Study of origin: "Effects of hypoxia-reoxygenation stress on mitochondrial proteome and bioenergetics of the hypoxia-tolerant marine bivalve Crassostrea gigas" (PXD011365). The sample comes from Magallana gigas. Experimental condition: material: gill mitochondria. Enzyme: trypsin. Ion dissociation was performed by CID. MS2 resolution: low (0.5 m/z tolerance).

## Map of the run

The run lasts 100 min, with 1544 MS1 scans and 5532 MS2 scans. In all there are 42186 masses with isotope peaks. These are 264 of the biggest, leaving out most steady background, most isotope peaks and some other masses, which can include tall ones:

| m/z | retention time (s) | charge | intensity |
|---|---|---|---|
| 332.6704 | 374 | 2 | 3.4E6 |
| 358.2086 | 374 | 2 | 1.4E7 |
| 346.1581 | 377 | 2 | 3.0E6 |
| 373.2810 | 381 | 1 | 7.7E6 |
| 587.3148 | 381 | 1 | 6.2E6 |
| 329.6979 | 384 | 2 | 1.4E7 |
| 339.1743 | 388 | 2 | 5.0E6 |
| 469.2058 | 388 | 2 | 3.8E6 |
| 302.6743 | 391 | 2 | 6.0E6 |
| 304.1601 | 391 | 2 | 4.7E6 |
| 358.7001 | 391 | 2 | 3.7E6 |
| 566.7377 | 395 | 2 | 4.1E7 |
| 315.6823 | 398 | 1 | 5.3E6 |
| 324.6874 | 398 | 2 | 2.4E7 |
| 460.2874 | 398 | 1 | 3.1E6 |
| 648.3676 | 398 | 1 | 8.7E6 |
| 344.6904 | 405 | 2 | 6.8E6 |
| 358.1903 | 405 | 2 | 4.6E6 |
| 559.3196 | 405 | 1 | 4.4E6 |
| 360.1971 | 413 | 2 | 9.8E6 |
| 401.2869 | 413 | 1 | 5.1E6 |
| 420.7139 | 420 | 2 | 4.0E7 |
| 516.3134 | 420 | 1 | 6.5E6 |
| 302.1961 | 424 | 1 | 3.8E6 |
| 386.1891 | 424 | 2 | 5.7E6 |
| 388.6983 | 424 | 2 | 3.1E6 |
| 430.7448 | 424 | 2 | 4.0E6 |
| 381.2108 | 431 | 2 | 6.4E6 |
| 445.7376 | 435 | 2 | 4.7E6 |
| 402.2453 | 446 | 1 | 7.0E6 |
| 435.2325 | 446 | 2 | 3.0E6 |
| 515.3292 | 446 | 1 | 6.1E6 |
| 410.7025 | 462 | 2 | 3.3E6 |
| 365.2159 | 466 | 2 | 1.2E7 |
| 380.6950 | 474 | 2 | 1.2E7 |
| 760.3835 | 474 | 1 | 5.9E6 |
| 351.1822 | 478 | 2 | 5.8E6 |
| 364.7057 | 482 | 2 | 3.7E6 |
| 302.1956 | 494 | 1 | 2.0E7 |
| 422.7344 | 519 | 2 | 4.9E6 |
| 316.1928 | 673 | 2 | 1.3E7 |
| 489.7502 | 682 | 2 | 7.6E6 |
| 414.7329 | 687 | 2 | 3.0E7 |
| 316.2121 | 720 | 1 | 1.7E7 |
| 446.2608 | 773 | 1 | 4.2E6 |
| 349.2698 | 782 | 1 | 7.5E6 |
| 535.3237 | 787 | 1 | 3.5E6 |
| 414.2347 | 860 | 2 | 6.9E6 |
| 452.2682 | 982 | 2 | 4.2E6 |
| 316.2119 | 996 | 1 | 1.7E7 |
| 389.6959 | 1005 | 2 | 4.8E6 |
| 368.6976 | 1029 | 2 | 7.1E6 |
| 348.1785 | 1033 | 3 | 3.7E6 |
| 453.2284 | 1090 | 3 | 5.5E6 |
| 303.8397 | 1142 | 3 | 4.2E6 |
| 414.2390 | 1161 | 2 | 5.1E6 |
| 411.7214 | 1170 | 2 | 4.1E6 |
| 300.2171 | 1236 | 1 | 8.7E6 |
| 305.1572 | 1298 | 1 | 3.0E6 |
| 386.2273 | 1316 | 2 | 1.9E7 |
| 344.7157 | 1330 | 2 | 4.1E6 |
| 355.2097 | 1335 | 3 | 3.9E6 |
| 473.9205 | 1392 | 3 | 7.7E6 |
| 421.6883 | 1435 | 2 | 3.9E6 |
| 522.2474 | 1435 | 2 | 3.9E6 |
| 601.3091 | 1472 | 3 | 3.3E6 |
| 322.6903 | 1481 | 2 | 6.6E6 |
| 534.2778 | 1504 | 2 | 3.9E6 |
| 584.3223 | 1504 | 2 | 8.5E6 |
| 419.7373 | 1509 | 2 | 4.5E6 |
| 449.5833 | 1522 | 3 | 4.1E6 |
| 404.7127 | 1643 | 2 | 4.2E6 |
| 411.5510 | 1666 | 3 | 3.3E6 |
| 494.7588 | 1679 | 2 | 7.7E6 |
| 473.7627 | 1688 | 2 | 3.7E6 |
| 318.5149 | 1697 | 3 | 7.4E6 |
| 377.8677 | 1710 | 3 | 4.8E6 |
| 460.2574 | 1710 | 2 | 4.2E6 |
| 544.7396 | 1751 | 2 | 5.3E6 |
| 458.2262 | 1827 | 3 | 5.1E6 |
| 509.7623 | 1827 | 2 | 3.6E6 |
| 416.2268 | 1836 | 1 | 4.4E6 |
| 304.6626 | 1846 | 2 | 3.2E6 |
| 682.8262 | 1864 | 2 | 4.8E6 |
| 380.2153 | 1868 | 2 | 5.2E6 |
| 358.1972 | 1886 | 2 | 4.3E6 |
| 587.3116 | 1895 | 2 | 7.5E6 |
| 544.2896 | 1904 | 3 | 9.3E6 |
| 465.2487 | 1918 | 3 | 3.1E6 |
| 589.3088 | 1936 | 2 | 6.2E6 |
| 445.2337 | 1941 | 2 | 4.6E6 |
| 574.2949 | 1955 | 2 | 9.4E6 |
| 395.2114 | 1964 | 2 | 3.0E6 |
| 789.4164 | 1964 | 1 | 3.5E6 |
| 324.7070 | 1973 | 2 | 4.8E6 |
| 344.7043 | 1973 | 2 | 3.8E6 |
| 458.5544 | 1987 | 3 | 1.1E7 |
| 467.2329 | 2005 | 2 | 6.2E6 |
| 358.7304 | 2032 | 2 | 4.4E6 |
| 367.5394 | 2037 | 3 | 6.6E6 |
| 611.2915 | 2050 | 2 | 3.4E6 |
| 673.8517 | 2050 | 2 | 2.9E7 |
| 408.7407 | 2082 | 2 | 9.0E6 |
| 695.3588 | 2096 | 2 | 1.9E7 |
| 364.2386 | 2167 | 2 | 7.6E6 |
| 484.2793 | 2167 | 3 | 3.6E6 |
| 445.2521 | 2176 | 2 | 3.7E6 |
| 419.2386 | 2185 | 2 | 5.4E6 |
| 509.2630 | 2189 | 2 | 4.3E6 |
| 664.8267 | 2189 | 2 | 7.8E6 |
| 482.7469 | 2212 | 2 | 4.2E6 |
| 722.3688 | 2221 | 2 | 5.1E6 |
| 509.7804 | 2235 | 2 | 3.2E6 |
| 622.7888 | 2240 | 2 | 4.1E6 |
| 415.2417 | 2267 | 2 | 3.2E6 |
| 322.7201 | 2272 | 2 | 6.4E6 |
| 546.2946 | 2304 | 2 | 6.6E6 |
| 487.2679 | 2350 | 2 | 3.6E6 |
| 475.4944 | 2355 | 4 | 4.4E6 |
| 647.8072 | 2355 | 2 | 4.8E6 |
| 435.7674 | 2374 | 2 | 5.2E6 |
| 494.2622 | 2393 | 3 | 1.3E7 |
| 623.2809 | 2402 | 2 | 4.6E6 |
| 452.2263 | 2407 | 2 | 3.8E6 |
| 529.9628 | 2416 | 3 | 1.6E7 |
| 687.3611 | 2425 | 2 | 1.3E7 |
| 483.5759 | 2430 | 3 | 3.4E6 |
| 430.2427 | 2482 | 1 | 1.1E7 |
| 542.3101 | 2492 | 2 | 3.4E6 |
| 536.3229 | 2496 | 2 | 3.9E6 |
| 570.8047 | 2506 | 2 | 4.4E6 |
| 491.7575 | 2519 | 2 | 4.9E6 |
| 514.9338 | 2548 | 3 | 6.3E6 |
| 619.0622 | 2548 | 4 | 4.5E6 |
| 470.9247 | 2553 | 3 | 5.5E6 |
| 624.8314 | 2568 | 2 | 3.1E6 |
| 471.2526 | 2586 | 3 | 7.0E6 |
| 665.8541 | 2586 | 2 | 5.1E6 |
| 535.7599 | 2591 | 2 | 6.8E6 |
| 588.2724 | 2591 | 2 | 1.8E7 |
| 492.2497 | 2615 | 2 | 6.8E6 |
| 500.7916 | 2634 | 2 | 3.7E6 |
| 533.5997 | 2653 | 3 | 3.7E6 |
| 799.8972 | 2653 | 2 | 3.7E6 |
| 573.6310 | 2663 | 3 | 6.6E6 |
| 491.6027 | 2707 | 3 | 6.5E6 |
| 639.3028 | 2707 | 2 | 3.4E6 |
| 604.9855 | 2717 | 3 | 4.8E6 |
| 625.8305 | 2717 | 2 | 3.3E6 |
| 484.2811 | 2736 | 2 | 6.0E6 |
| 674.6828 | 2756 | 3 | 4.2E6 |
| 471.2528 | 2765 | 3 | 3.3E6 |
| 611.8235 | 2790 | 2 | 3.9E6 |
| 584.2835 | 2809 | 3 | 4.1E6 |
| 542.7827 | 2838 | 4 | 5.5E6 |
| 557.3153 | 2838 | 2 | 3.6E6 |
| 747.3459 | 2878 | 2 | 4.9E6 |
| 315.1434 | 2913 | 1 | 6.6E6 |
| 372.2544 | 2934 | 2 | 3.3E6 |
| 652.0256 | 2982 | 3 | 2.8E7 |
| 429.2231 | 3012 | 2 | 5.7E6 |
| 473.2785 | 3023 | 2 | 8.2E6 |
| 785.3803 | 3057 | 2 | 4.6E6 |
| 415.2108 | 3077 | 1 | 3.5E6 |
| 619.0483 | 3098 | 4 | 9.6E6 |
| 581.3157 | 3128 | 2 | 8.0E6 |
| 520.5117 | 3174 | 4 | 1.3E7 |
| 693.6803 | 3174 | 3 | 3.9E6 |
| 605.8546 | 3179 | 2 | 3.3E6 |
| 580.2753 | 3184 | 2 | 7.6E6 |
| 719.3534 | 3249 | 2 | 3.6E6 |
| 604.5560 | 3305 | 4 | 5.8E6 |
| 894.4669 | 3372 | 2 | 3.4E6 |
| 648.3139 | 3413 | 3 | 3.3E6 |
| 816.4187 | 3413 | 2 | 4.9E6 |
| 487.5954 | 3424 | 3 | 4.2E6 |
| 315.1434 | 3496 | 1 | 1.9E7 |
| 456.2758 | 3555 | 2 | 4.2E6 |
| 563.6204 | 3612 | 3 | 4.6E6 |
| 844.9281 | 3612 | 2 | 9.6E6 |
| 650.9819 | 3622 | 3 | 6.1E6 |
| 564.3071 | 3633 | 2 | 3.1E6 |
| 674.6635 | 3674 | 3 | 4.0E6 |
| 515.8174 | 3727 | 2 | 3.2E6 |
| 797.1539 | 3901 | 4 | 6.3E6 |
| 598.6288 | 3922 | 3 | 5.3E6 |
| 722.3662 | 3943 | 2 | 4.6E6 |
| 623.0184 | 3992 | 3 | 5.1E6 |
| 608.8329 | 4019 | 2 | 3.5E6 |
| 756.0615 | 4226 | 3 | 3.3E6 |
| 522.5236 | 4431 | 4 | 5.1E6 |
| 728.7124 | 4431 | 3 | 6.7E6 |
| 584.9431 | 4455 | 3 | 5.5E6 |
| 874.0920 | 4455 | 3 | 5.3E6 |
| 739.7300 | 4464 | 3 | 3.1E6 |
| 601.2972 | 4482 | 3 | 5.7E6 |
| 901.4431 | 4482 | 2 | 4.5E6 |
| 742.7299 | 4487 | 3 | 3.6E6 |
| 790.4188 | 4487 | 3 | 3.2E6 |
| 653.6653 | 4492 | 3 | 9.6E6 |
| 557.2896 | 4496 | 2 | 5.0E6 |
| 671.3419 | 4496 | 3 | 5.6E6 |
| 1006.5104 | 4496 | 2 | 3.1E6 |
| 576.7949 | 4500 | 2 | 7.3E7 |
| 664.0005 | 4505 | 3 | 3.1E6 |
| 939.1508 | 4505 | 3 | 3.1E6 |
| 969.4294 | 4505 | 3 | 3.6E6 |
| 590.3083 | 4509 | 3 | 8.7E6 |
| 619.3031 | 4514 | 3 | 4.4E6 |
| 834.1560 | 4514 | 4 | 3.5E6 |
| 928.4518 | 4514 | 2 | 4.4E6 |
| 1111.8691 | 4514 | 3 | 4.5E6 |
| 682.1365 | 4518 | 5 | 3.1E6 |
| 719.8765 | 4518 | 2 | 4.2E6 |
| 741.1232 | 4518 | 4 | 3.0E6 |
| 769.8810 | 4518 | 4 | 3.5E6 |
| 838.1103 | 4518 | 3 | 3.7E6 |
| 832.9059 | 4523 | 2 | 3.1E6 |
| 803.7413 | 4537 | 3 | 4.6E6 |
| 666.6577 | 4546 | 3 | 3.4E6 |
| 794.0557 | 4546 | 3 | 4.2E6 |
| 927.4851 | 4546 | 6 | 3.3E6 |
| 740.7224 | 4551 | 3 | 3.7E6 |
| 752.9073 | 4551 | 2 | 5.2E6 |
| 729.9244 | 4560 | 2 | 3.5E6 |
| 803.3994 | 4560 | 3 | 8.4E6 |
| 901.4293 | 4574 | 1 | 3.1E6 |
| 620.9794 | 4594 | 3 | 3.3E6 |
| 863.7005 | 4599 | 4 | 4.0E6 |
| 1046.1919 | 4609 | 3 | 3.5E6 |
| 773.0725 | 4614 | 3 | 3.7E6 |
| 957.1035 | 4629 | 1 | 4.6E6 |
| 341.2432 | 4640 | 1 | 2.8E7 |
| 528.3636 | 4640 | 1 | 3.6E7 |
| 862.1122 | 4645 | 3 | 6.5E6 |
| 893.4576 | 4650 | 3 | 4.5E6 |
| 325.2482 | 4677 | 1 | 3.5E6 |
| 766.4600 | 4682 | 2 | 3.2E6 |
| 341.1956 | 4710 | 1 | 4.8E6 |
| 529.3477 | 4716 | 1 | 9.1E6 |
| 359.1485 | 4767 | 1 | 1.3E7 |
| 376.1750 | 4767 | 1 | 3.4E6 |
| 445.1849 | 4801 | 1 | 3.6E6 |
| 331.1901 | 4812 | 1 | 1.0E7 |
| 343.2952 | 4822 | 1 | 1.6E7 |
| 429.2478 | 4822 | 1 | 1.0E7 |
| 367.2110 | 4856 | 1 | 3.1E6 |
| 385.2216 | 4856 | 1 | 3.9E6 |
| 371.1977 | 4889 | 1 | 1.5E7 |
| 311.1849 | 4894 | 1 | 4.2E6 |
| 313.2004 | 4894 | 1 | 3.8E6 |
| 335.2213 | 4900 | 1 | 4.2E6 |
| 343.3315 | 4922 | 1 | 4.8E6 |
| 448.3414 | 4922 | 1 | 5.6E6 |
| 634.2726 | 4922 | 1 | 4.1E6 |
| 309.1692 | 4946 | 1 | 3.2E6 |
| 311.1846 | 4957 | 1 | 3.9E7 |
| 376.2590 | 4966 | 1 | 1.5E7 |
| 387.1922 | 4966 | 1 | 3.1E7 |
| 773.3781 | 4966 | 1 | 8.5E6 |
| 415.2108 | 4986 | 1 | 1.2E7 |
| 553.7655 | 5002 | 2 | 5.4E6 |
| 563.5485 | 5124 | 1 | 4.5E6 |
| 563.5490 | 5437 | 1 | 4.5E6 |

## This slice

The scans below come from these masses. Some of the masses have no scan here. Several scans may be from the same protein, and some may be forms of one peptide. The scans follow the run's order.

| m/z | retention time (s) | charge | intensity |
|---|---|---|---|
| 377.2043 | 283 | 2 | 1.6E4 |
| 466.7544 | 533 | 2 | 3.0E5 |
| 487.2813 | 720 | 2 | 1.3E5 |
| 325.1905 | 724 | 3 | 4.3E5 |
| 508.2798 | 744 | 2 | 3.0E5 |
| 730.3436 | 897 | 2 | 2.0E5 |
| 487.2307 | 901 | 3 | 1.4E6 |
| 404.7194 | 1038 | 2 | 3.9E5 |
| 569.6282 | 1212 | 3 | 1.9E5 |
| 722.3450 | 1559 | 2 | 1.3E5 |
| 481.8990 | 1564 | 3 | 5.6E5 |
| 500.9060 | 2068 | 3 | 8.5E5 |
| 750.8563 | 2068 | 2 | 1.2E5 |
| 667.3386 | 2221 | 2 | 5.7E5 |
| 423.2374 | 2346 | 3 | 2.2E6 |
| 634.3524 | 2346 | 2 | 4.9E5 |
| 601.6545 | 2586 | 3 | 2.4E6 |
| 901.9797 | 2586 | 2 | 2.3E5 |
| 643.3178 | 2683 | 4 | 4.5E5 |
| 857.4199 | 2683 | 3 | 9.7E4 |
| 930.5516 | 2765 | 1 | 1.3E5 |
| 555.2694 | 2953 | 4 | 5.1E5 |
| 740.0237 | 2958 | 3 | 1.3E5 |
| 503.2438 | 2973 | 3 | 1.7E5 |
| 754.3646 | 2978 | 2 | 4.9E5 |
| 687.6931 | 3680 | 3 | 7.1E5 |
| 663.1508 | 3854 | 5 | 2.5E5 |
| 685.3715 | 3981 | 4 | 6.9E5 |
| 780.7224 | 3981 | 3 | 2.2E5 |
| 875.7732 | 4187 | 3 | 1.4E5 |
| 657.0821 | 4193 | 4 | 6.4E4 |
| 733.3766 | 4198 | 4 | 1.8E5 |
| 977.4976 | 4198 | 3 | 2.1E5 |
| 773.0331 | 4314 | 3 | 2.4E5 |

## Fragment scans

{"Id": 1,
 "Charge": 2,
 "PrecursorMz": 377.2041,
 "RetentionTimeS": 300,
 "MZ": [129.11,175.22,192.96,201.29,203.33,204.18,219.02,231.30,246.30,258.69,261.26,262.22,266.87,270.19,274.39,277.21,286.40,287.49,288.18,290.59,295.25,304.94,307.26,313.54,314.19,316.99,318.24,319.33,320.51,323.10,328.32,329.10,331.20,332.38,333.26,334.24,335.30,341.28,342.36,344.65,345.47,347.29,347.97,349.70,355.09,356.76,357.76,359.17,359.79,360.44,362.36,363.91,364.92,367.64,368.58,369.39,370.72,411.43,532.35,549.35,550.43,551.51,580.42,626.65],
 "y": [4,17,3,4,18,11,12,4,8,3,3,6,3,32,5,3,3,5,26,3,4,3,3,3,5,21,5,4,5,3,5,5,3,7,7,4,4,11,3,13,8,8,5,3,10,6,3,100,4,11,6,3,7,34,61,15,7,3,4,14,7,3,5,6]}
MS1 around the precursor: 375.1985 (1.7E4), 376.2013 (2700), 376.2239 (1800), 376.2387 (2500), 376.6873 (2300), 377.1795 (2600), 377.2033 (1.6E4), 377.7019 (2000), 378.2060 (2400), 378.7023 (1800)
Annotation: nothing assigned
Sequence: no reliable match

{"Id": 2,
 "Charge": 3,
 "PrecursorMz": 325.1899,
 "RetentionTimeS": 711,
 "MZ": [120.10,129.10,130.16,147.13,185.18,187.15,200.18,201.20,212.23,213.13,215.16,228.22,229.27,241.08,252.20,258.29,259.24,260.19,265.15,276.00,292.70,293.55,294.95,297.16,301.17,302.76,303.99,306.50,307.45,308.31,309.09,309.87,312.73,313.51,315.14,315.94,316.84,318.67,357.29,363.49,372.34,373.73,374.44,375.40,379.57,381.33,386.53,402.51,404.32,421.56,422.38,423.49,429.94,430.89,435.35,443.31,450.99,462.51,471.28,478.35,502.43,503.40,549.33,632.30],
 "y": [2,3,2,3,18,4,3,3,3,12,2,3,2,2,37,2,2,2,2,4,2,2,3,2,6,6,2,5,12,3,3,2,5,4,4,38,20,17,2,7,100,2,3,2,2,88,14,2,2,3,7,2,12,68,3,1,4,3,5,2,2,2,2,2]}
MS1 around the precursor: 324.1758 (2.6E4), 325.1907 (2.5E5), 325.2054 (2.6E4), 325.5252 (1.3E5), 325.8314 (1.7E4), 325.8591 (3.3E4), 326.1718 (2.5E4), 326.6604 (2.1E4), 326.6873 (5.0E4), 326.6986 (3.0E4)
Annotation:
147.13 y1+ +K
276.00 y2+ +E
404.32 y3+ +K
252.20 y4++ +V
381.33 y6++ +EE
430.89 y7++ +V
213.13 b2+ +LV
471.28 b4+ +EE
372.34 y6-H2O++
185.18 a2+
Sequence: LVEEVKEK (0.99)
Protein: 10-formyltetrahydrofolate dehydrogenase (A0A8W8LWV5, Magallana gigas)

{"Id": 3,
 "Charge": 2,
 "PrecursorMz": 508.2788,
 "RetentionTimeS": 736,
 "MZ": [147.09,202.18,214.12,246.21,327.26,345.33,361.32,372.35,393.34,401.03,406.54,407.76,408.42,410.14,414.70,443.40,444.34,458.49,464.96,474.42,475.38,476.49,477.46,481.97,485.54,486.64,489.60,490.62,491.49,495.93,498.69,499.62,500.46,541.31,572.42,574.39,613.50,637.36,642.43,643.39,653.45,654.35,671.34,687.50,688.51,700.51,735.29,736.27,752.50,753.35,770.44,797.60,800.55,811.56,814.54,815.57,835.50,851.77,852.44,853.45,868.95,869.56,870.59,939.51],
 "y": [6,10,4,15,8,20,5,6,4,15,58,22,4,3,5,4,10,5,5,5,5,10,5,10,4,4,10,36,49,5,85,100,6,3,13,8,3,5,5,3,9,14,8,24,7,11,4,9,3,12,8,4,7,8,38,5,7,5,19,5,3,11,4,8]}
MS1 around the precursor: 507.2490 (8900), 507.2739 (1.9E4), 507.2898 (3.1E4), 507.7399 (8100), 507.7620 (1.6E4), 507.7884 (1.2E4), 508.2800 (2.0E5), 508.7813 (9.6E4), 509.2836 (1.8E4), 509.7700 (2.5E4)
Annotation:
147.09 y1+ +K
246.21 y2+ +V
345.33 y3+ +V
458.49 y4+ +I
572.42 y5+ +N
700.51 y6+ +Q
814.54 y7+ +N
464.96 y8++ +N
202.18 b2+ +SN
444.34 b4+ +NQ
671.34 b6+ +NI
770.44 b7+ +V
869.56 b8+ +V
327.26 y3-H2O+
797.60 y7-NH3+
541.31 b5-NH3+
653.45 b6-H2O+
654.35 b6-NH3+
752.50 b7-H2O+
753.35 b7-NH3+
852.44 b8-NH3+
499.62 parent-H2O++
815.57 y7+ isotope
853.45 b8-NH3+ isotope
870.59 b8+ isotope
Sequence: SNNQNIVVK (0.99)
Protein: a variant or close relative of Retinol dehydrogenase 13 (A0A8W8I872, Magallana gigas)

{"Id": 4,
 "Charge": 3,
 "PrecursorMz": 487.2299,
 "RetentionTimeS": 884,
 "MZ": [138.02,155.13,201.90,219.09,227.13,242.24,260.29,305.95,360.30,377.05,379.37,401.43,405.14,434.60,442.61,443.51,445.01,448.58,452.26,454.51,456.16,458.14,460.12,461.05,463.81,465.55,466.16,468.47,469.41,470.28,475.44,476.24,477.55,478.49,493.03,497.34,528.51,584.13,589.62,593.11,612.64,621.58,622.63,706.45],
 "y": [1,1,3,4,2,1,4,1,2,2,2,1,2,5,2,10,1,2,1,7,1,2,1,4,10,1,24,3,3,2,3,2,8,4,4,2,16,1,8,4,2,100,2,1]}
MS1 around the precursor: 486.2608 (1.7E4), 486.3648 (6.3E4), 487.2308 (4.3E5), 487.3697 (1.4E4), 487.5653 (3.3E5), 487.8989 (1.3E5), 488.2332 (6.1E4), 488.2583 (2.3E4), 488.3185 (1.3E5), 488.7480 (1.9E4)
Annotation:
443.51 y7++
493.03 y8++ +V
528.51 y9++ +A
621.58 y11++ +GE
463.81 y12+++ +M[Oxidation]
219.09 b2+ +AM[Oxidation]
405.14 b4+ +GE
Sequence: AM[Oxidation]GEAVQM[Oxidation]IHQGR (0.99)
Protein: 10-formyltetrahydrofolate dehydrogenase (A0A8W8LWV5, Magallana gigas)

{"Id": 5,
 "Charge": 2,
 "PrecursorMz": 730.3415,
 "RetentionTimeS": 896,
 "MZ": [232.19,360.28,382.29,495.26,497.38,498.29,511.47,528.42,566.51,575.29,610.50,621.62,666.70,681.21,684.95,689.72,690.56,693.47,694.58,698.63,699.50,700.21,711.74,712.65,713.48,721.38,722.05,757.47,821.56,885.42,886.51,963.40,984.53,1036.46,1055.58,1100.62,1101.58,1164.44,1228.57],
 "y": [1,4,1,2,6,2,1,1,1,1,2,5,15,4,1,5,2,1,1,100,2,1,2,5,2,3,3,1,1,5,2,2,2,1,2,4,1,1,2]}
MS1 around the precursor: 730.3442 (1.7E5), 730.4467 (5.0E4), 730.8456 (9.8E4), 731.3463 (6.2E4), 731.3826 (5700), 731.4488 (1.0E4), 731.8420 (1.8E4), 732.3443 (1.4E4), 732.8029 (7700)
Annotation:
232.19 y2+ +GR
360.28 y3+ +Q
497.38 y4+ +H
610.50 y5+ +I
885.42 y7+ +QM[Oxidation]
1055.58 y9+ +AV
621.62 y11++ +GE
575.29 b6+
963.40 b9+ +QM[Oxidation]I
1100.62 b10+ +H
1228.57 b11+ +Q
721.38 parent-H2O++
498.29 y4+ isotope
886.51 y7+ isotope
1101.58 b10+ isotope
Sequence: AM[Oxidation]GEAVQM[Oxidation]IHQGR (0.99)
Protein: 10-formyltetrahydrofolate dehydrogenase (A0A8W8LWV5, Magallana gigas)

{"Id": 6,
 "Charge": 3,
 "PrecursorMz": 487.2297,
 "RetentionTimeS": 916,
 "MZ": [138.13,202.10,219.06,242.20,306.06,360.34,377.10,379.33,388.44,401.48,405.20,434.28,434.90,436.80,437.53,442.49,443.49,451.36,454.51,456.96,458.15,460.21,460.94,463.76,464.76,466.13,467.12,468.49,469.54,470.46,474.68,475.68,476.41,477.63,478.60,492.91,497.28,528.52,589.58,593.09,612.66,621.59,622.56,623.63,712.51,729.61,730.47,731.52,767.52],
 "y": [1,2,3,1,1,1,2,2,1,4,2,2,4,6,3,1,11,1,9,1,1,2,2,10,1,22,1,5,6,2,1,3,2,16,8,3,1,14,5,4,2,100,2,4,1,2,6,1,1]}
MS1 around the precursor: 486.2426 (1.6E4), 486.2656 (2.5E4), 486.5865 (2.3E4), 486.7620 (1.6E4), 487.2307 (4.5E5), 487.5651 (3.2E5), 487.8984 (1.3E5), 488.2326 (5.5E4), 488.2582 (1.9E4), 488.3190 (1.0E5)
Same precursor as scan 4. Recurring here: that scan's b2+, y7++, y8++, y9++, y11++ and y12+++.
Annotation:
443.49 y7++
492.91 y8++ +V
528.52 y9++ +A
593.09 y10++ +E
621.59 y11++ +G
463.76 y12+++ +M[Oxidation]
219.06 b2+ +AM[Oxidation]
Sequence: AM[Oxidation]GEAVQM[Oxidation]IHQGR (0.99)
Protein: 10-formyltetrahydrofolate dehydrogenase (A0A8W8LWV5, Magallana gigas)

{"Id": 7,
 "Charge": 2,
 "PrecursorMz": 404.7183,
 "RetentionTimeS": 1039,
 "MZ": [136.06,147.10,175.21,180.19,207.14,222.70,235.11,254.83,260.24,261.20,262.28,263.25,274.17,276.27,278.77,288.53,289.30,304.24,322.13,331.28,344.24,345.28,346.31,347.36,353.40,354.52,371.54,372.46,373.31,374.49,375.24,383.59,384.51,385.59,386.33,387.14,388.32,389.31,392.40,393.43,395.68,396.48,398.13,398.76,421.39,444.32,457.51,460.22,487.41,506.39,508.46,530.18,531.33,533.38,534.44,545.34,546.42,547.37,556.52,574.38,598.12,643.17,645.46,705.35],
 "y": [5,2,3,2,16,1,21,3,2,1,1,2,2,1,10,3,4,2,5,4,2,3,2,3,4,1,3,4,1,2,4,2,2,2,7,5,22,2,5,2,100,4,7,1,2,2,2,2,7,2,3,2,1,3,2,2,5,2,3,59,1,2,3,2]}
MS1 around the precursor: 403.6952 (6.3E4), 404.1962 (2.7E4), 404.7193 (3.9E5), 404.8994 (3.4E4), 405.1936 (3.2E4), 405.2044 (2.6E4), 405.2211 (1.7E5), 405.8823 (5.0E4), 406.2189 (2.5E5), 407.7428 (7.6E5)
Annotation:
175.21 y1+ +R
331.28 y3+ +GV
388.32 y4+ +G
487.41 y5+ +V
574.38 y6+ +S
645.46 y7+ +A
235.11 b2+ +YA
322.13 b3+ +S
421.39 b4+ +V
278.77 y6-H2O++
207.14 a2+
395.68 parent-H2O++
389.31 y4+ isotope
Sequence: YASVGGVR (0.99)
Protein: NADH-ubiquinone oxidoreductase chain 1 (Q9T7K1, Magallana gigas)

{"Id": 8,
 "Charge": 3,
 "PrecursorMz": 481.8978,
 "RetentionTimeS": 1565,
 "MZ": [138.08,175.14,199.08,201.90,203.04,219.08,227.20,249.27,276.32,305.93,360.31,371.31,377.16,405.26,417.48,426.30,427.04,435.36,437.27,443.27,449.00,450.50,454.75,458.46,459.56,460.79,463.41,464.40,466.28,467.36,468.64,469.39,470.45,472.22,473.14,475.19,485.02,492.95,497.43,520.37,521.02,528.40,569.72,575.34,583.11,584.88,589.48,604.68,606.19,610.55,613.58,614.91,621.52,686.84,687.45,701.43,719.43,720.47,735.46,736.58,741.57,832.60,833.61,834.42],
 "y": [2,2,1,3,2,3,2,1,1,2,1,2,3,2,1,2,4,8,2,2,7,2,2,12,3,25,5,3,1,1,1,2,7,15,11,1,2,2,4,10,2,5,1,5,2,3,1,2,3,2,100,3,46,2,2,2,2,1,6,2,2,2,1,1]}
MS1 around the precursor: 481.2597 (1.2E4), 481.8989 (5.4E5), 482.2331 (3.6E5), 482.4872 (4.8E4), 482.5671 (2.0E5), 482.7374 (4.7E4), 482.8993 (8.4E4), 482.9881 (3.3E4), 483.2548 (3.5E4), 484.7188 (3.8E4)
Relative to scan 6, the neutral mass is about 16.00 Da lighter. Recurring here: that scan's b2+. Moved by the same mass, divided by the ion's charge: that scan's y7++ to 435.36, y9++ to 520.37, y10++ to 584.88, y11++ to 613.58, y12+++ to 458.46.
Annotation:
497.43 y4+
305.93 y5++ +I
371.31 y6++ +M
435.36 y7++ +Q
520.37 y9++ +AV
584.88 y10++ +E
613.58 y11++ +G
458.46 y12+++ +M[Oxidation]
219.08 b2+ +AM[Oxidation]
575.34 b6+
Sequence: AM[Oxidation]GEAVQMIHQGR (0.99)
Protein: 10-formyltetrahydrofolate dehydrogenase (A0A8W8LWV5, Magallana gigas)

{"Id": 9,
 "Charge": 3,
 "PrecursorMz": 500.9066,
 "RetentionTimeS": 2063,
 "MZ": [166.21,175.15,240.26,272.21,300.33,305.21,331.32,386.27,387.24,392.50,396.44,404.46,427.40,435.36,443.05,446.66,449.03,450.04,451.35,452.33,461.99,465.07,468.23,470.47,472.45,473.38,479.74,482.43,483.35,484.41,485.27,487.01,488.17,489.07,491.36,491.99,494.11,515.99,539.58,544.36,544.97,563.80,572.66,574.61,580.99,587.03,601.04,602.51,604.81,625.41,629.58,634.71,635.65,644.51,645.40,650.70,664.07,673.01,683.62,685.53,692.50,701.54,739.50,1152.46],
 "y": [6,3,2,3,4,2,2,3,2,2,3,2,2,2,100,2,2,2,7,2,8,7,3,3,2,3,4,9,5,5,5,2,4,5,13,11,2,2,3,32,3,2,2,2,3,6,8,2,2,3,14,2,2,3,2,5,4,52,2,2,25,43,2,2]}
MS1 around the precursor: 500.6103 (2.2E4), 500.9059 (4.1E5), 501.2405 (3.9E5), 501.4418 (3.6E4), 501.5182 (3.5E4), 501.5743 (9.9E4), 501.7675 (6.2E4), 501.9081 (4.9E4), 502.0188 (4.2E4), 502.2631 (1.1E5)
Annotation:
175.15 y1+ +R
166.21 y2++ +R
451.35 y6++
544.36 y8++ +GE
601.04 y9++ +L
629.58 y10++ +G
673.01 y11++ +S
449.03 y11+++
701.54 y12++ +G
692.50 y12-H2O++
461.99 y12-H2O+++
1152.46 b11-H2O+
386.27 a5+
Sequence: VGSGLGEYEYDRR (0.99)
Protein: Ferritin (fer, Q70MM3, Magallana gigas)

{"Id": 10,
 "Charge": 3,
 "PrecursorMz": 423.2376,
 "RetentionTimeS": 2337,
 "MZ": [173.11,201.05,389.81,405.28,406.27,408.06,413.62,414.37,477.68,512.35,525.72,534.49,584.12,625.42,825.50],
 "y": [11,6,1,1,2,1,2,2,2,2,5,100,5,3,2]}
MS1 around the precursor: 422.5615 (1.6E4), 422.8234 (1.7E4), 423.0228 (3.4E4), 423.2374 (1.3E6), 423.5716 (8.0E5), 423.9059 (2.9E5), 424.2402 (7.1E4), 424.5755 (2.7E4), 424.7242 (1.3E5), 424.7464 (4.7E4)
Annotation:
512.35 y4+
625.42 y5+ +L
825.50 y7+ +SL
534.49 y9++ +NQ
584.12 y10++ +V
201.05 b2+ +TV
173.11 a2+
Sequence: TVNQSLLDLHK (0.99)
Protein: Ferritin (fer, Q70MM3, Magallana gigas)

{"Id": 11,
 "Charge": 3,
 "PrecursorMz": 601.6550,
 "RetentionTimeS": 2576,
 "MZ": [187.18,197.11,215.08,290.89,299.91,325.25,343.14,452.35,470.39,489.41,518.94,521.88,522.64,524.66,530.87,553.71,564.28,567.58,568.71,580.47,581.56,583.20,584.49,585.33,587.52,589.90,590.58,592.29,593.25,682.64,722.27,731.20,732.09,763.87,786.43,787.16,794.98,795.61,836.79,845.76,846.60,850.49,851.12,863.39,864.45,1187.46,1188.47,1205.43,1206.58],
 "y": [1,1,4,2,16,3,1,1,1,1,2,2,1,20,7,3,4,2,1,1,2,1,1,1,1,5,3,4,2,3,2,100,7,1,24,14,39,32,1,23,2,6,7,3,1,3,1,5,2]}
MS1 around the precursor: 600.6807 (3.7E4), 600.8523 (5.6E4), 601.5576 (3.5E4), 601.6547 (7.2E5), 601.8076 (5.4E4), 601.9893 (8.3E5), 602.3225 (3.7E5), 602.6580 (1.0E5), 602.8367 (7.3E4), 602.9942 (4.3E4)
Annotation:
299.91 y5++
553.71 y10++
682.64 y12++ +EE
731.20 y13++ +P
794.98 y14++ +Q
845.76 y15++ +T
564.28 y15+++
215.08 b2+ +IT
1205.43 b11+
325.25 b3-H2O+
1187.46 b11-H2O+
524.66 y9++ or y14-H2O+++
1188.47 b11-H2O+ isotope
1206.58 b11+ isotope
Sequence: ITQPEEGATYDPLLKK (0.99)
Protein: 10-formyltetrahydrofolate dehydrogenase (A0A8W8LWV5, Magallana gigas)

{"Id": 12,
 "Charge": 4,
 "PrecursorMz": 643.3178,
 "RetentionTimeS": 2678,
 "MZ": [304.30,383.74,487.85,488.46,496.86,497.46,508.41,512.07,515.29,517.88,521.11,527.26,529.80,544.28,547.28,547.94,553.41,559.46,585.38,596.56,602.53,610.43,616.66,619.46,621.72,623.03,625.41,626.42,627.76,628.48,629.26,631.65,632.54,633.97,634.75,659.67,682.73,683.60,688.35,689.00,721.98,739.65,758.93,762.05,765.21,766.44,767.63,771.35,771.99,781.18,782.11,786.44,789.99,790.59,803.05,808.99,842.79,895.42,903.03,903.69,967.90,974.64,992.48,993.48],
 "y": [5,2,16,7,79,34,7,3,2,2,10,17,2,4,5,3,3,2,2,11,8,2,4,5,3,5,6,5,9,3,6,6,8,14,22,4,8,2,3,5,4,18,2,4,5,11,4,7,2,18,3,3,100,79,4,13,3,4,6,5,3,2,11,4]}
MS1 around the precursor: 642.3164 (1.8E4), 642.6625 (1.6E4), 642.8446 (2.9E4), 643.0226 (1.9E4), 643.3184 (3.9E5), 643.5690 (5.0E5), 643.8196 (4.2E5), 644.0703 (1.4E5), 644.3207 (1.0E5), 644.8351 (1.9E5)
Annotation:
508.41 y4+
766.44 y6+ +EE
895.42 y7+ +E
992.48 y8+ +P
496.86 y8++
739.65 b13++
789.99 b14++ +T
527.26 b14+++
602.53 b16+++ +PE
781.18 b14-H2O++
767.63 y6+ isotope
993.48 y8+ isotope
Sequence: FGKEDTSQTKLELTPEEETM[Oxidation]IK (0.99)
Protein: 10-formyltetrahydrofolate dehydrogenase (A0A8W8LWV5, Magallana gigas)

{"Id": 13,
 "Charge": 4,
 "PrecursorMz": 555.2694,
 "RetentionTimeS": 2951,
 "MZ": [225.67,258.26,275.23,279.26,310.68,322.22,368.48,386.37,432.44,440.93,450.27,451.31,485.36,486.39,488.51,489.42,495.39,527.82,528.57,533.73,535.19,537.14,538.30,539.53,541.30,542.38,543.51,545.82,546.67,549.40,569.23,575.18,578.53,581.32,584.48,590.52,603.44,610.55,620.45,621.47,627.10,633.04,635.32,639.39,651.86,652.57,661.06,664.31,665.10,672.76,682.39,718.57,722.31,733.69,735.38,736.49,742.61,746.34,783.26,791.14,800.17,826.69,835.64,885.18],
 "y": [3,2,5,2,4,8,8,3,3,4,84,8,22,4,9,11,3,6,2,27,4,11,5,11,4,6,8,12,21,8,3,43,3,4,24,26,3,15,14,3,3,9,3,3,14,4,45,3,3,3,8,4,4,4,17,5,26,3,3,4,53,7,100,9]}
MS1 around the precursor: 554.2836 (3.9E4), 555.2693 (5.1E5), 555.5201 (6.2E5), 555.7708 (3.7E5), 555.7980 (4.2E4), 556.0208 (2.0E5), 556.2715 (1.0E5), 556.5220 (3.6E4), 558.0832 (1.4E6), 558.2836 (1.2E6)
Annotation:
322.22 y2+ +M[Oxidation]R
450.27 y3+ +Q
549.40 y4+ +V
620.45 y5+ +A
735.38 y6+ +D
539.53 y13+++
488.51 b8++
537.14 b9++ +P
610.55 b10++ +F
661.06 b11++ +T
742.61 b12++ +Y
800.17 b13++ +D
835.64 b14++ +A
885.18 b15++ +V
590.52 b15+++
682.39 b17+++ +QM[Oxidation]
651.86 b11-H2O++
451.31 y3+ isotope
621.47 y5+ isotope
736.49 y6+ isotope
Sequence: FRGIEDKEPFTYDAVQM[Oxidation]R (0.99)
Protein: 10-formyltetrahydrofolate dehydrogenase (A0A8W8LWV5, Magallana gigas)

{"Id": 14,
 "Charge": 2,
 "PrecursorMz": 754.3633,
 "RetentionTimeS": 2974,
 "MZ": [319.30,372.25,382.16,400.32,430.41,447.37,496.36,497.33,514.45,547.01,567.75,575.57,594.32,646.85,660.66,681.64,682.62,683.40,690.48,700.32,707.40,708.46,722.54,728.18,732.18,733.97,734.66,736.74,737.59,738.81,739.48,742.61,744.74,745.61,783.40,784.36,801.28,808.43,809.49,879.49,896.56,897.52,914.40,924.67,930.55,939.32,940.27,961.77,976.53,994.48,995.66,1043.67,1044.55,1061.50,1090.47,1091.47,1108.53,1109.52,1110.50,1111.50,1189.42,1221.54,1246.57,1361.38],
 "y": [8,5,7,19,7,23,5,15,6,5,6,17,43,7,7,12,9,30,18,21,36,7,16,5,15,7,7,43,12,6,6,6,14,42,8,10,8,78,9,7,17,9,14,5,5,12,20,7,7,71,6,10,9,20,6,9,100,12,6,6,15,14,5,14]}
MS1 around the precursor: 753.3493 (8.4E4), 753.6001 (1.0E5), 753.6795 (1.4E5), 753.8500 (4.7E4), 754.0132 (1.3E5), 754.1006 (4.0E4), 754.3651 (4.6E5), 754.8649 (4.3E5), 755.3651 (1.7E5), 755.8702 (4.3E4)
Annotation:
319.30 y3+ +GDK
447.37 y4+ +Q
594.32 y5+ +M[Oxidation]
707.40 y6+ +L
808.43 y7+ +T
994.48 y8+ +W
1108.53 y9+ +N
1221.54 y10+ +I
646.85 y11++ +A
400.32 b5+
514.45 b6+ +N
700.32 b7+ +W
801.28 b8+ +T
914.40 b9+ +L
1061.50 b10+ +M[Oxidation]
1189.42 b11+ +Q
1246.57 b12+ +G
976.53 y8-H2O+
1090.47 y9-H2O+
1091.47 y9-NH3+
382.16 b5-H2O+
496.36 b6-H2O+
497.33 b6-NH3+
683.40 b7-NH3+
783.40 b8-H2O+
784.36 b8-NH3+
896.56 b9-H2O+
372.25 a5+
745.61 parent-H2O++
708.46 y6+ isotope
809.49 y7+ isotope
995.66 y8+ isotope
1109.52 y9+ isotope
Sequence: GASAINWTLM[Oxidation]QGDK (0.99)
Protein: 10-formyltetrahydrofolate dehydrogenase (A0A8W8LWV5, Magallana gigas)

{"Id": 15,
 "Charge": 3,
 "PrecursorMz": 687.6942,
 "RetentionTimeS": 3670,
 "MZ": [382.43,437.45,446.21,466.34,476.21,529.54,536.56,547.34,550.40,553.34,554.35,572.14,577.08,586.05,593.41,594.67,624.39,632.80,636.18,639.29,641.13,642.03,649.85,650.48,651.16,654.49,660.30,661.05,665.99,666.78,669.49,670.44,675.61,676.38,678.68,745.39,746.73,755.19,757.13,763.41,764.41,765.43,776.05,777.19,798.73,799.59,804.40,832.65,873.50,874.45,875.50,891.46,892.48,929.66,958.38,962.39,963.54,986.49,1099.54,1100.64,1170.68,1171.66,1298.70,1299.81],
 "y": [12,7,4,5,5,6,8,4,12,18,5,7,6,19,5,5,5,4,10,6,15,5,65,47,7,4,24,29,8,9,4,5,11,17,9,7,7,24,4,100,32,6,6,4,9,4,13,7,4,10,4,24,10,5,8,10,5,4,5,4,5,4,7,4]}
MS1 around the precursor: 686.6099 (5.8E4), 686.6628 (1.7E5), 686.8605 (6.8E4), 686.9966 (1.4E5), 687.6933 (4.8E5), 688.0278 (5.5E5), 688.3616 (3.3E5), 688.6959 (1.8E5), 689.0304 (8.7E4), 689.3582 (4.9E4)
Annotation:
466.34 y4+
553.34 y5+ +S
763.41 y7+ +PI
382.43 y7++
891.46 y8+ +Q
962.39 y9+ +A
776.05 y15++
624.39 b6+
929.66 b9+ +SFA
986.49 b10+ +G
1099.54 b11+ +L
550.40 b11++
1170.68 b12+ +A
586.05 b12++
1298.70 b13+ +Q
649.85 b13++
755.19 b15++ +PI
798.73 b16++ +S
958.38 b19++ +DGM[Oxidation]
745.39 y7-H2O+
873.50 y8-H2O+
874.45 y8-NH3+
641.13 b13-H2O++
554.35 y5+ isotope
764.41 y7+ isotope
875.50 y8-NH3+ isotope
892.48 y8+ isotope
963.54 y9+ isotope
1100.64 b11+ isotope
1171.66 b12+ isotope
1299.81 b13+ isotope
Sequence: LGPDKISFAGLAQPISDGM[Oxidation]K (0.99)
Protein: NADH-ubiquinone oxidoreductase chain 1 (Q9T7K1, Magallana gigas)

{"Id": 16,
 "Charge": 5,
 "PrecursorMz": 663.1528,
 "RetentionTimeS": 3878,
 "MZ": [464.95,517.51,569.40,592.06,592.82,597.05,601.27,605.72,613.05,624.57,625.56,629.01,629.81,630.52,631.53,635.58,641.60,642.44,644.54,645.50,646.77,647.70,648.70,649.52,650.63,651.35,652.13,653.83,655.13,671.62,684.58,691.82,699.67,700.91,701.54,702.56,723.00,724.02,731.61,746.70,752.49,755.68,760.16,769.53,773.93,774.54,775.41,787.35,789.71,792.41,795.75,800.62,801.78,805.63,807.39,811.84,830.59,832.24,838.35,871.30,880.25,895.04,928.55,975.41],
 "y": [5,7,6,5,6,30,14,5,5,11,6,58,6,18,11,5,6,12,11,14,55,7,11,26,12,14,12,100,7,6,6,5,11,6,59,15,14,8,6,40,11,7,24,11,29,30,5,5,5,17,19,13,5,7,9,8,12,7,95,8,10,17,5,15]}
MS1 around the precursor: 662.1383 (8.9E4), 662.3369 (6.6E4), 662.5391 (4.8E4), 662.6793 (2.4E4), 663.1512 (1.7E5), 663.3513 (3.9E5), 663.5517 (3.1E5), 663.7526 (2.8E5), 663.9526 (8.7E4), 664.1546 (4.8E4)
Annotation:
517.51 y4+
630.52 y5+ +L
701.54 y6+ +A
800.62 y7+ +V
928.55 y8+ +Q
746.70 b20+++
838.35 b22+++ +M[Oxidation]Q
646.77 b17+++ or b11++
795.75 y15++ or b21+++
702.56 y6+ isotope
801.78 y7+ isotope
Sequence: VVLQDIKKPDRDEWGTGLDAM[Oxidation]QVALQLEK (0.65)
Protein: Ferritin (fer, Q70MM3, Magallana gigas), if the peptide is right

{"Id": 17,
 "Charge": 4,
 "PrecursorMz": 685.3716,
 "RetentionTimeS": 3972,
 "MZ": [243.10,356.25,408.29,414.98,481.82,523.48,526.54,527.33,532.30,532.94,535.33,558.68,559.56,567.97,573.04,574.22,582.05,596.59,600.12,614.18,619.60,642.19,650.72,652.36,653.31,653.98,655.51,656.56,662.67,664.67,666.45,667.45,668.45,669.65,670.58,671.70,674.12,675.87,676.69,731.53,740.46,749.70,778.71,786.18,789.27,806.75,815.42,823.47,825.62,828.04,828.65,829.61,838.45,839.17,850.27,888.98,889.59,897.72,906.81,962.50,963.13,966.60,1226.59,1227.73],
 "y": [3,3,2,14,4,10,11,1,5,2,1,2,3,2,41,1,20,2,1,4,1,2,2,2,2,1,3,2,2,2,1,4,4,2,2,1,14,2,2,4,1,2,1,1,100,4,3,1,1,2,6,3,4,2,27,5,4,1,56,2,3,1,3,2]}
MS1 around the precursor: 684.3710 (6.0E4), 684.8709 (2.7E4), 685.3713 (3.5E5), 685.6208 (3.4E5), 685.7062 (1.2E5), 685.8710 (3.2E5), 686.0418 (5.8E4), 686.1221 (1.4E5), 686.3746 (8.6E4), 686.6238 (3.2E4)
Annotation:
789.27 y16++
526.54 y16+++
838.45 y17++ +V
559.56 y17+++
888.98 y18++ +T
815.42 b8+
408.29 b8++
481.82 b9++ +F
582.05 b11++ +TV
674.12 y14-H2O++
731.53 y15-H2O++
850.27 y25-H2O+++
523.48 b10-H2O++
573.04 b11-H2O++
Sequence: DGHHIVGVFTVPDVNGKPDPLALAAAK (0.90)
Protein: 10-formyltetrahydrofolate dehydrogenase (A0A8W8LWV5, Magallana gigas)

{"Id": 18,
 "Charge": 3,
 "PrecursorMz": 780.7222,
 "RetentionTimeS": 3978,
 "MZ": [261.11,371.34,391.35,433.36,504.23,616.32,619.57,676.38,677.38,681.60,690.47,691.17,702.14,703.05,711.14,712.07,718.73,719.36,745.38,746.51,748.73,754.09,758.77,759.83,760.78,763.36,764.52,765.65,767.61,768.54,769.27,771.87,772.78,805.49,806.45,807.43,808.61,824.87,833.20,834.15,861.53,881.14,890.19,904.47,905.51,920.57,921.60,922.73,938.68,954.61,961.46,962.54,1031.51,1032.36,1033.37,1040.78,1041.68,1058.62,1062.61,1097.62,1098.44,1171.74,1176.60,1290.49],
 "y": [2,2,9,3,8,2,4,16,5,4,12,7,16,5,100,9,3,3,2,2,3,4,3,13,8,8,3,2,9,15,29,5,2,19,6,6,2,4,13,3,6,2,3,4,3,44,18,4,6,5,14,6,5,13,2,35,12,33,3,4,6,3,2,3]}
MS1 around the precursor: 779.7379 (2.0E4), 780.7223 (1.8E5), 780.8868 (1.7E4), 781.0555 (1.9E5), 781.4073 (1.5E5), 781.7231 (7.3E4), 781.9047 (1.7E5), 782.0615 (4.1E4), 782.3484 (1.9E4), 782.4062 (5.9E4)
Annotation:
433.36 y4+
676.38 y7+ +GGE
805.49 y8+ +E
904.47 y9+ +V
961.46 y10+ +G
1062.61 y11+ +T
1176.60 y12+ +N
711.14 y14++ +PM[Oxidation]
767.61 y15++ +L
938.68 y18++ +DKV
807.43 b7+
920.57 b8+ +L
768.54 b14++
833.20 b15++ +E
861.53 b16++ +G
890.19 b17++ +G
954.61 b18++ +E
1097.62 b21++ +TAN
702.14 y14-H2O++
690.47 b12++ or b6-H2O+
759.83 b14-H2O++ or b14-NH3++
1032.36 b20-NH3++ or y20-NH3++
1040.78 y20++ or b20++
677.38 y7+ isotope
806.45 y8+ isotope
808.61 b7+ isotope
921.60 b8+ isotope
962.54 y10+ isotope
Sequence: LFGFDKVLPM[Oxidation]NTGVEGGETANK (0.99)
Protein: Ornithine aminotransferase (A0A8W8IR71, Magallana gigas)

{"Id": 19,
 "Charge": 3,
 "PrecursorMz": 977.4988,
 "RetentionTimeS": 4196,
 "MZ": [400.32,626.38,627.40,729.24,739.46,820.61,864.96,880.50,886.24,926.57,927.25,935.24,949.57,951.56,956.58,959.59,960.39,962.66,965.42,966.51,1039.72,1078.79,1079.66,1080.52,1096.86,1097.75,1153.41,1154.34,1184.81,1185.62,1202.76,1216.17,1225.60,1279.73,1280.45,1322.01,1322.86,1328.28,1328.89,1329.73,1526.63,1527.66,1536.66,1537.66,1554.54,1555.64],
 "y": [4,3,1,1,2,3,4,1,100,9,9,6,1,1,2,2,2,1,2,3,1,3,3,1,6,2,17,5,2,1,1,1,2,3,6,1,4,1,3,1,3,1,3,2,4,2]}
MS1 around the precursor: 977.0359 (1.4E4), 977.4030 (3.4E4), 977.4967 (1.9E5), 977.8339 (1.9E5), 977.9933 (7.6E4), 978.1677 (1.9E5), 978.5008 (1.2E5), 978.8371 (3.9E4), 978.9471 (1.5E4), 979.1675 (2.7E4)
Annotation:
926.57 y18++
1096.86 y21++ +NIL
1153.41 y22++ +I
1279.73 y25++ +PGV
886.24 y26+++ +P
626.38 b7+
966.51 b10+ +INI
1079.66 b11+ +L
1526.63 y14-NH3+
627.40 b7+ isotope
1080.52 b11+ isotope
1527.66 y14-NH3+ isotope
Sequence: AGFPPGVINILPGPGSSIGQAM[Oxidation]SEHPDIR (0.90)
Protein: 10-formyltetrahydrofolate dehydrogenase (A0A8W8LWV5, Magallana gigas)

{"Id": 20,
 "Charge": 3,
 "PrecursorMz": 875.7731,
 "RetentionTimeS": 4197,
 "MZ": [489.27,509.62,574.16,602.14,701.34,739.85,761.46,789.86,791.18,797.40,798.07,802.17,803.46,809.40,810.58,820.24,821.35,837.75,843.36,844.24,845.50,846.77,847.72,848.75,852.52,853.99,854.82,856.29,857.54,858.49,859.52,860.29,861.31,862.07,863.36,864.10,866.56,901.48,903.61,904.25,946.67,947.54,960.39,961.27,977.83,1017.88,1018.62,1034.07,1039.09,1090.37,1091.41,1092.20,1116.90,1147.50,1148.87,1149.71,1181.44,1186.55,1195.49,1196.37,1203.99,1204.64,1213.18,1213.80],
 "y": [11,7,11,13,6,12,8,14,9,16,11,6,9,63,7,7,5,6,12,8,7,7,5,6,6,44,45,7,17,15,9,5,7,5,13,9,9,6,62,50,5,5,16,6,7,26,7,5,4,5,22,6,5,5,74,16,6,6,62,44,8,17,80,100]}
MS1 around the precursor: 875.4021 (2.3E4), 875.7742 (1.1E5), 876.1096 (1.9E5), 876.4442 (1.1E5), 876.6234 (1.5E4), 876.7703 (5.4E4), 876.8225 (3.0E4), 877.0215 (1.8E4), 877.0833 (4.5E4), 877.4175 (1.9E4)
Annotation:
946.67 y8+
739.85 y13++
789.86 y14++ +V
853.99 y15++ +E
903.61 y16++ +V
960.39 y17++ +I
1148.87 y20++ +DM[Oxidation]D
1213.18 y21++ +E
809.40 y21+++
820.24 b7+
1147.50 b10+ +VEV
901.48 b8-H2O+
574.16 b5-H2O+ or b10++
1017.88 y18++ or y9+
1091.41 y19++ or b19++
821.35 b7+ isotope
Sequence: SIEDM[Oxidation]DIVEVNEAFAPQYLAVKK (0.90)
Protein: 3-ketoacyl-CoA thiolase, mitochondrial (A0A8W8N8B2, Magallana gigas)

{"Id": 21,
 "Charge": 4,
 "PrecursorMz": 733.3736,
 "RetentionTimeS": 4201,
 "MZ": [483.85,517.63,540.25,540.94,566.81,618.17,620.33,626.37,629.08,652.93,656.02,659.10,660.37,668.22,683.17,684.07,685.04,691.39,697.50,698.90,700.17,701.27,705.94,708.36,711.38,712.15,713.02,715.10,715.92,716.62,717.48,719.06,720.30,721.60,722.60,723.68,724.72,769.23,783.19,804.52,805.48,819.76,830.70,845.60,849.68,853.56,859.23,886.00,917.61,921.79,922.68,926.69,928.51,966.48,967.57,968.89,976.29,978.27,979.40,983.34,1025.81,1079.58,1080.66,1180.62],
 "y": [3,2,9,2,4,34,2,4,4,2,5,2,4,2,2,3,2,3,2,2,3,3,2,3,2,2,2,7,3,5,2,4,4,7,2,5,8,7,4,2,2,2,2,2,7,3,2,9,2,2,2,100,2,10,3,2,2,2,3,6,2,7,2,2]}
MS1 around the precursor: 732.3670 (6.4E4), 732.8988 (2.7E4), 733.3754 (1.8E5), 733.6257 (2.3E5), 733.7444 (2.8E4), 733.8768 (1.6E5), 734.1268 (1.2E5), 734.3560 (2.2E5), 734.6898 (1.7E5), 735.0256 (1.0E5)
Same neutral mass as scan 19, in a different charge state and at about the same time. Shared peaks include that scan's b7+, b10+, b11+, y18++ and y26+++.
Annotation:
849.68 y16++
926.69 y18++ +PG
618.17 y18+++
886.00 y26+++
626.37 b7+
966.48 b10+ +INI
1079.58 b11+ +L
540.25 b11++
967.57 b10+ isotope
1080.66 b11+ isotope
Sequence: AGFPPGVINILPGPGSSIGQAM[Oxidation]SEHPDIR (0.90)
Protein: 10-formyltetrahydrofolate dehydrogenase (A0A8W8LWV5, Magallana gigas)

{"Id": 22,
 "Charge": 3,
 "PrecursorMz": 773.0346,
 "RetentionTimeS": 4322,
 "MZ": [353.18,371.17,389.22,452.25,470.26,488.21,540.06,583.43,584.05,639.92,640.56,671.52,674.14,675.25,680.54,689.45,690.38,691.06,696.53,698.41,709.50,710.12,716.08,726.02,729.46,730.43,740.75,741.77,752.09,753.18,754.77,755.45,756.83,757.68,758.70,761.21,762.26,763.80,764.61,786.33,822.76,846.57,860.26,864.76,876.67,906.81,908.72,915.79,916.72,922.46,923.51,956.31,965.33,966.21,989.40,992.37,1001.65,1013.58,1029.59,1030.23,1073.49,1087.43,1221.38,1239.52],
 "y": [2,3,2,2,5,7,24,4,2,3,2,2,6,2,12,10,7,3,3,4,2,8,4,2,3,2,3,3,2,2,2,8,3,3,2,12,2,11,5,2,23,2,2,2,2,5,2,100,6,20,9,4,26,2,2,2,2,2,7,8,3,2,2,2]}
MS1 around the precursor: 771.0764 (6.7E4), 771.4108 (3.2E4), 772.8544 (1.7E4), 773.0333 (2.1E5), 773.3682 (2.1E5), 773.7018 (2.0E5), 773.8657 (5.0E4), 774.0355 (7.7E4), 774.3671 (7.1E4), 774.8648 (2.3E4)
Annotation: nothing assigned
Sequence: unidentified

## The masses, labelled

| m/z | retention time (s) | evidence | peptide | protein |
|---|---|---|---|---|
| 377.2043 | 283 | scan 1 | unknown | - |
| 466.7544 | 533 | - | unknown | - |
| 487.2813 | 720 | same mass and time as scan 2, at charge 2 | LVEEVKEK | 10-formyltetrahydrofolate dehydrogenase (A0A8W8LWV5) |
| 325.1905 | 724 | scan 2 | LVEEVKEK | 10-formyltetrahydrofolate dehydrogenase (A0A8W8LWV5) |
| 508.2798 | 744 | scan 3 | SNNQNIVVK | a variant or close relative of Retinol dehydrogenase 13 (A0A8W8I872) |
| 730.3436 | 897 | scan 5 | AM[Oxidation]GEAVQM[Oxidation]IHQGR | 10-formyltetrahydrofolate dehydrogenase (A0A8W8LWV5) |
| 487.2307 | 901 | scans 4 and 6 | AM[Oxidation]GEAVQM[Oxidation]IHQGR | 10-formyltetrahydrofolate dehydrogenase (A0A8W8LWV5) |
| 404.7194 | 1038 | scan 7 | YASVGGVR | NADH-ubiquinone oxidoreductase chain 1 (Q9T7K1) |
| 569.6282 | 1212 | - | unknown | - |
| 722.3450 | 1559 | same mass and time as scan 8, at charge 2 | AM[Oxidation]GEAVQMIHQGR | 10-formyltetrahydrofolate dehydrogenase (A0A8W8LWV5) |
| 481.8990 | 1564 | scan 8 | AM[Oxidation]GEAVQMIHQGR | 10-formyltetrahydrofolate dehydrogenase (A0A8W8LWV5) |
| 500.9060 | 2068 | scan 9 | VGSGLGEYEYDRR | fer |
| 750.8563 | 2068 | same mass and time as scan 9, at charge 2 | VGSGLGEYEYDRR | fer |
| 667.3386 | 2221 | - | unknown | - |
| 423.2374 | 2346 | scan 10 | TVNQSLLDLHK | fer |
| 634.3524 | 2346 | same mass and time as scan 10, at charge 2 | TVNQSLLDLHK | fer |
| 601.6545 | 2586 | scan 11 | ITQPEEGATYDPLLKK | 10-formyltetrahydrofolate dehydrogenase (A0A8W8LWV5) |
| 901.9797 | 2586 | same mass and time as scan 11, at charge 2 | ITQPEEGATYDPLLKK | 10-formyltetrahydrofolate dehydrogenase (A0A8W8LWV5) |
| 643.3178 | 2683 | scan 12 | FGKEDTSQTKLELTPEEETM[Oxidation]IK | 10-formyltetrahydrofolate dehydrogenase (A0A8W8LWV5) |
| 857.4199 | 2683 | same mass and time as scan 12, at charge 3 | FGKEDTSQTKLELTPEEETM[Oxidation]IK | 10-formyltetrahydrofolate dehydrogenase (A0A8W8LWV5) |
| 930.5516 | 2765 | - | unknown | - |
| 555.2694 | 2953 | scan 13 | FRGIEDKEPFTYDAVQM[Oxidation]R | 10-formyltetrahydrofolate dehydrogenase (A0A8W8LWV5) |
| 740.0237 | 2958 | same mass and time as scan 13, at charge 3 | FRGIEDKEPFTYDAVQM[Oxidation]R | 10-formyltetrahydrofolate dehydrogenase (A0A8W8LWV5) |
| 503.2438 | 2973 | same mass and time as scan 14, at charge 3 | GASAINWTLM[Oxidation]QGDK | 10-formyltetrahydrofolate dehydrogenase (A0A8W8LWV5) |
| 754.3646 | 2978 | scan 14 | GASAINWTLM[Oxidation]QGDK | 10-formyltetrahydrofolate dehydrogenase (A0A8W8LWV5) |
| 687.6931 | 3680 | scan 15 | LGPDKISFAGLAQPISDGM[Oxidation]K | NADH-ubiquinone oxidoreductase chain 1 (Q9T7K1) |
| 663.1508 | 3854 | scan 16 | VVLQDIKKPDRDEWGTGLDAM[Oxidation]QVALQLEK (uncertain) | fer, if the peptide is right |
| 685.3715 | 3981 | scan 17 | DGHHIVGVFTVPDVNGKPDPLALAAAK | 10-formyltetrahydrofolate dehydrogenase (A0A8W8LWV5) |
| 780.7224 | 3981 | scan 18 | LFGFDKVLPM[Oxidation]NTGVEGGETANK | Ornithine aminotransferase (A0A8W8IR71) |
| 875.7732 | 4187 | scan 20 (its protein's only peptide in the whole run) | SIEDM[Oxidation]DIVEVNEAFAPQYLAVKK | 3-ketoacyl-CoA thiolase, mitochondrial (A0A8W8N8B2) (rests on one peptide) |
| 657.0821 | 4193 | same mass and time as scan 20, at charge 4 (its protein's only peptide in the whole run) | SIEDM[Oxidation]DIVEVNEAFAPQYLAVKK | 3-ketoacyl-CoA thiolase, mitochondrial (A0A8W8N8B2) (rests on one peptide) |
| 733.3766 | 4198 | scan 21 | AGFPPGVINILPGPGSSIGQAM[Oxidation]SEHPDIR | 10-formyltetrahydrofolate dehydrogenase (A0A8W8LWV5) |
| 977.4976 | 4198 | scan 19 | AGFPPGVINILPGPGSSIGQAM[Oxidation]SEHPDIR | 10-formyltetrahydrofolate dehydrogenase (A0A8W8LWV5) |
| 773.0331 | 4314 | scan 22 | unknown | - |

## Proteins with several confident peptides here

- Scans 2, 4, 5, 6, 8, 11, 12, 13, 14, 17, 19 and 21: 8 peptides of 10-formyltetrahydrofolate dehydrogenase (A0A8W8LWV5, Magallana gigas). These scans cover residues 22-48, 115-128, 175-187, 191-206, 304-325, 358-365, 393-410 and 614-642 of its 904 residues.
- Scans 7 and 15: 2 peptides of NADH-ubiquinone oxidoreductase chain 1 (Q9T7K1, Magallana gigas). These scans cover residues 67-86 and 159-166 of its 340 residues.
- Scans 9 and 10: 2 peptides of Ferritin (fer, Q70MM3, Magallana gigas). These scans cover residues 107-117 and 156-168 of its 171 residues. Scan 16 may belong here too.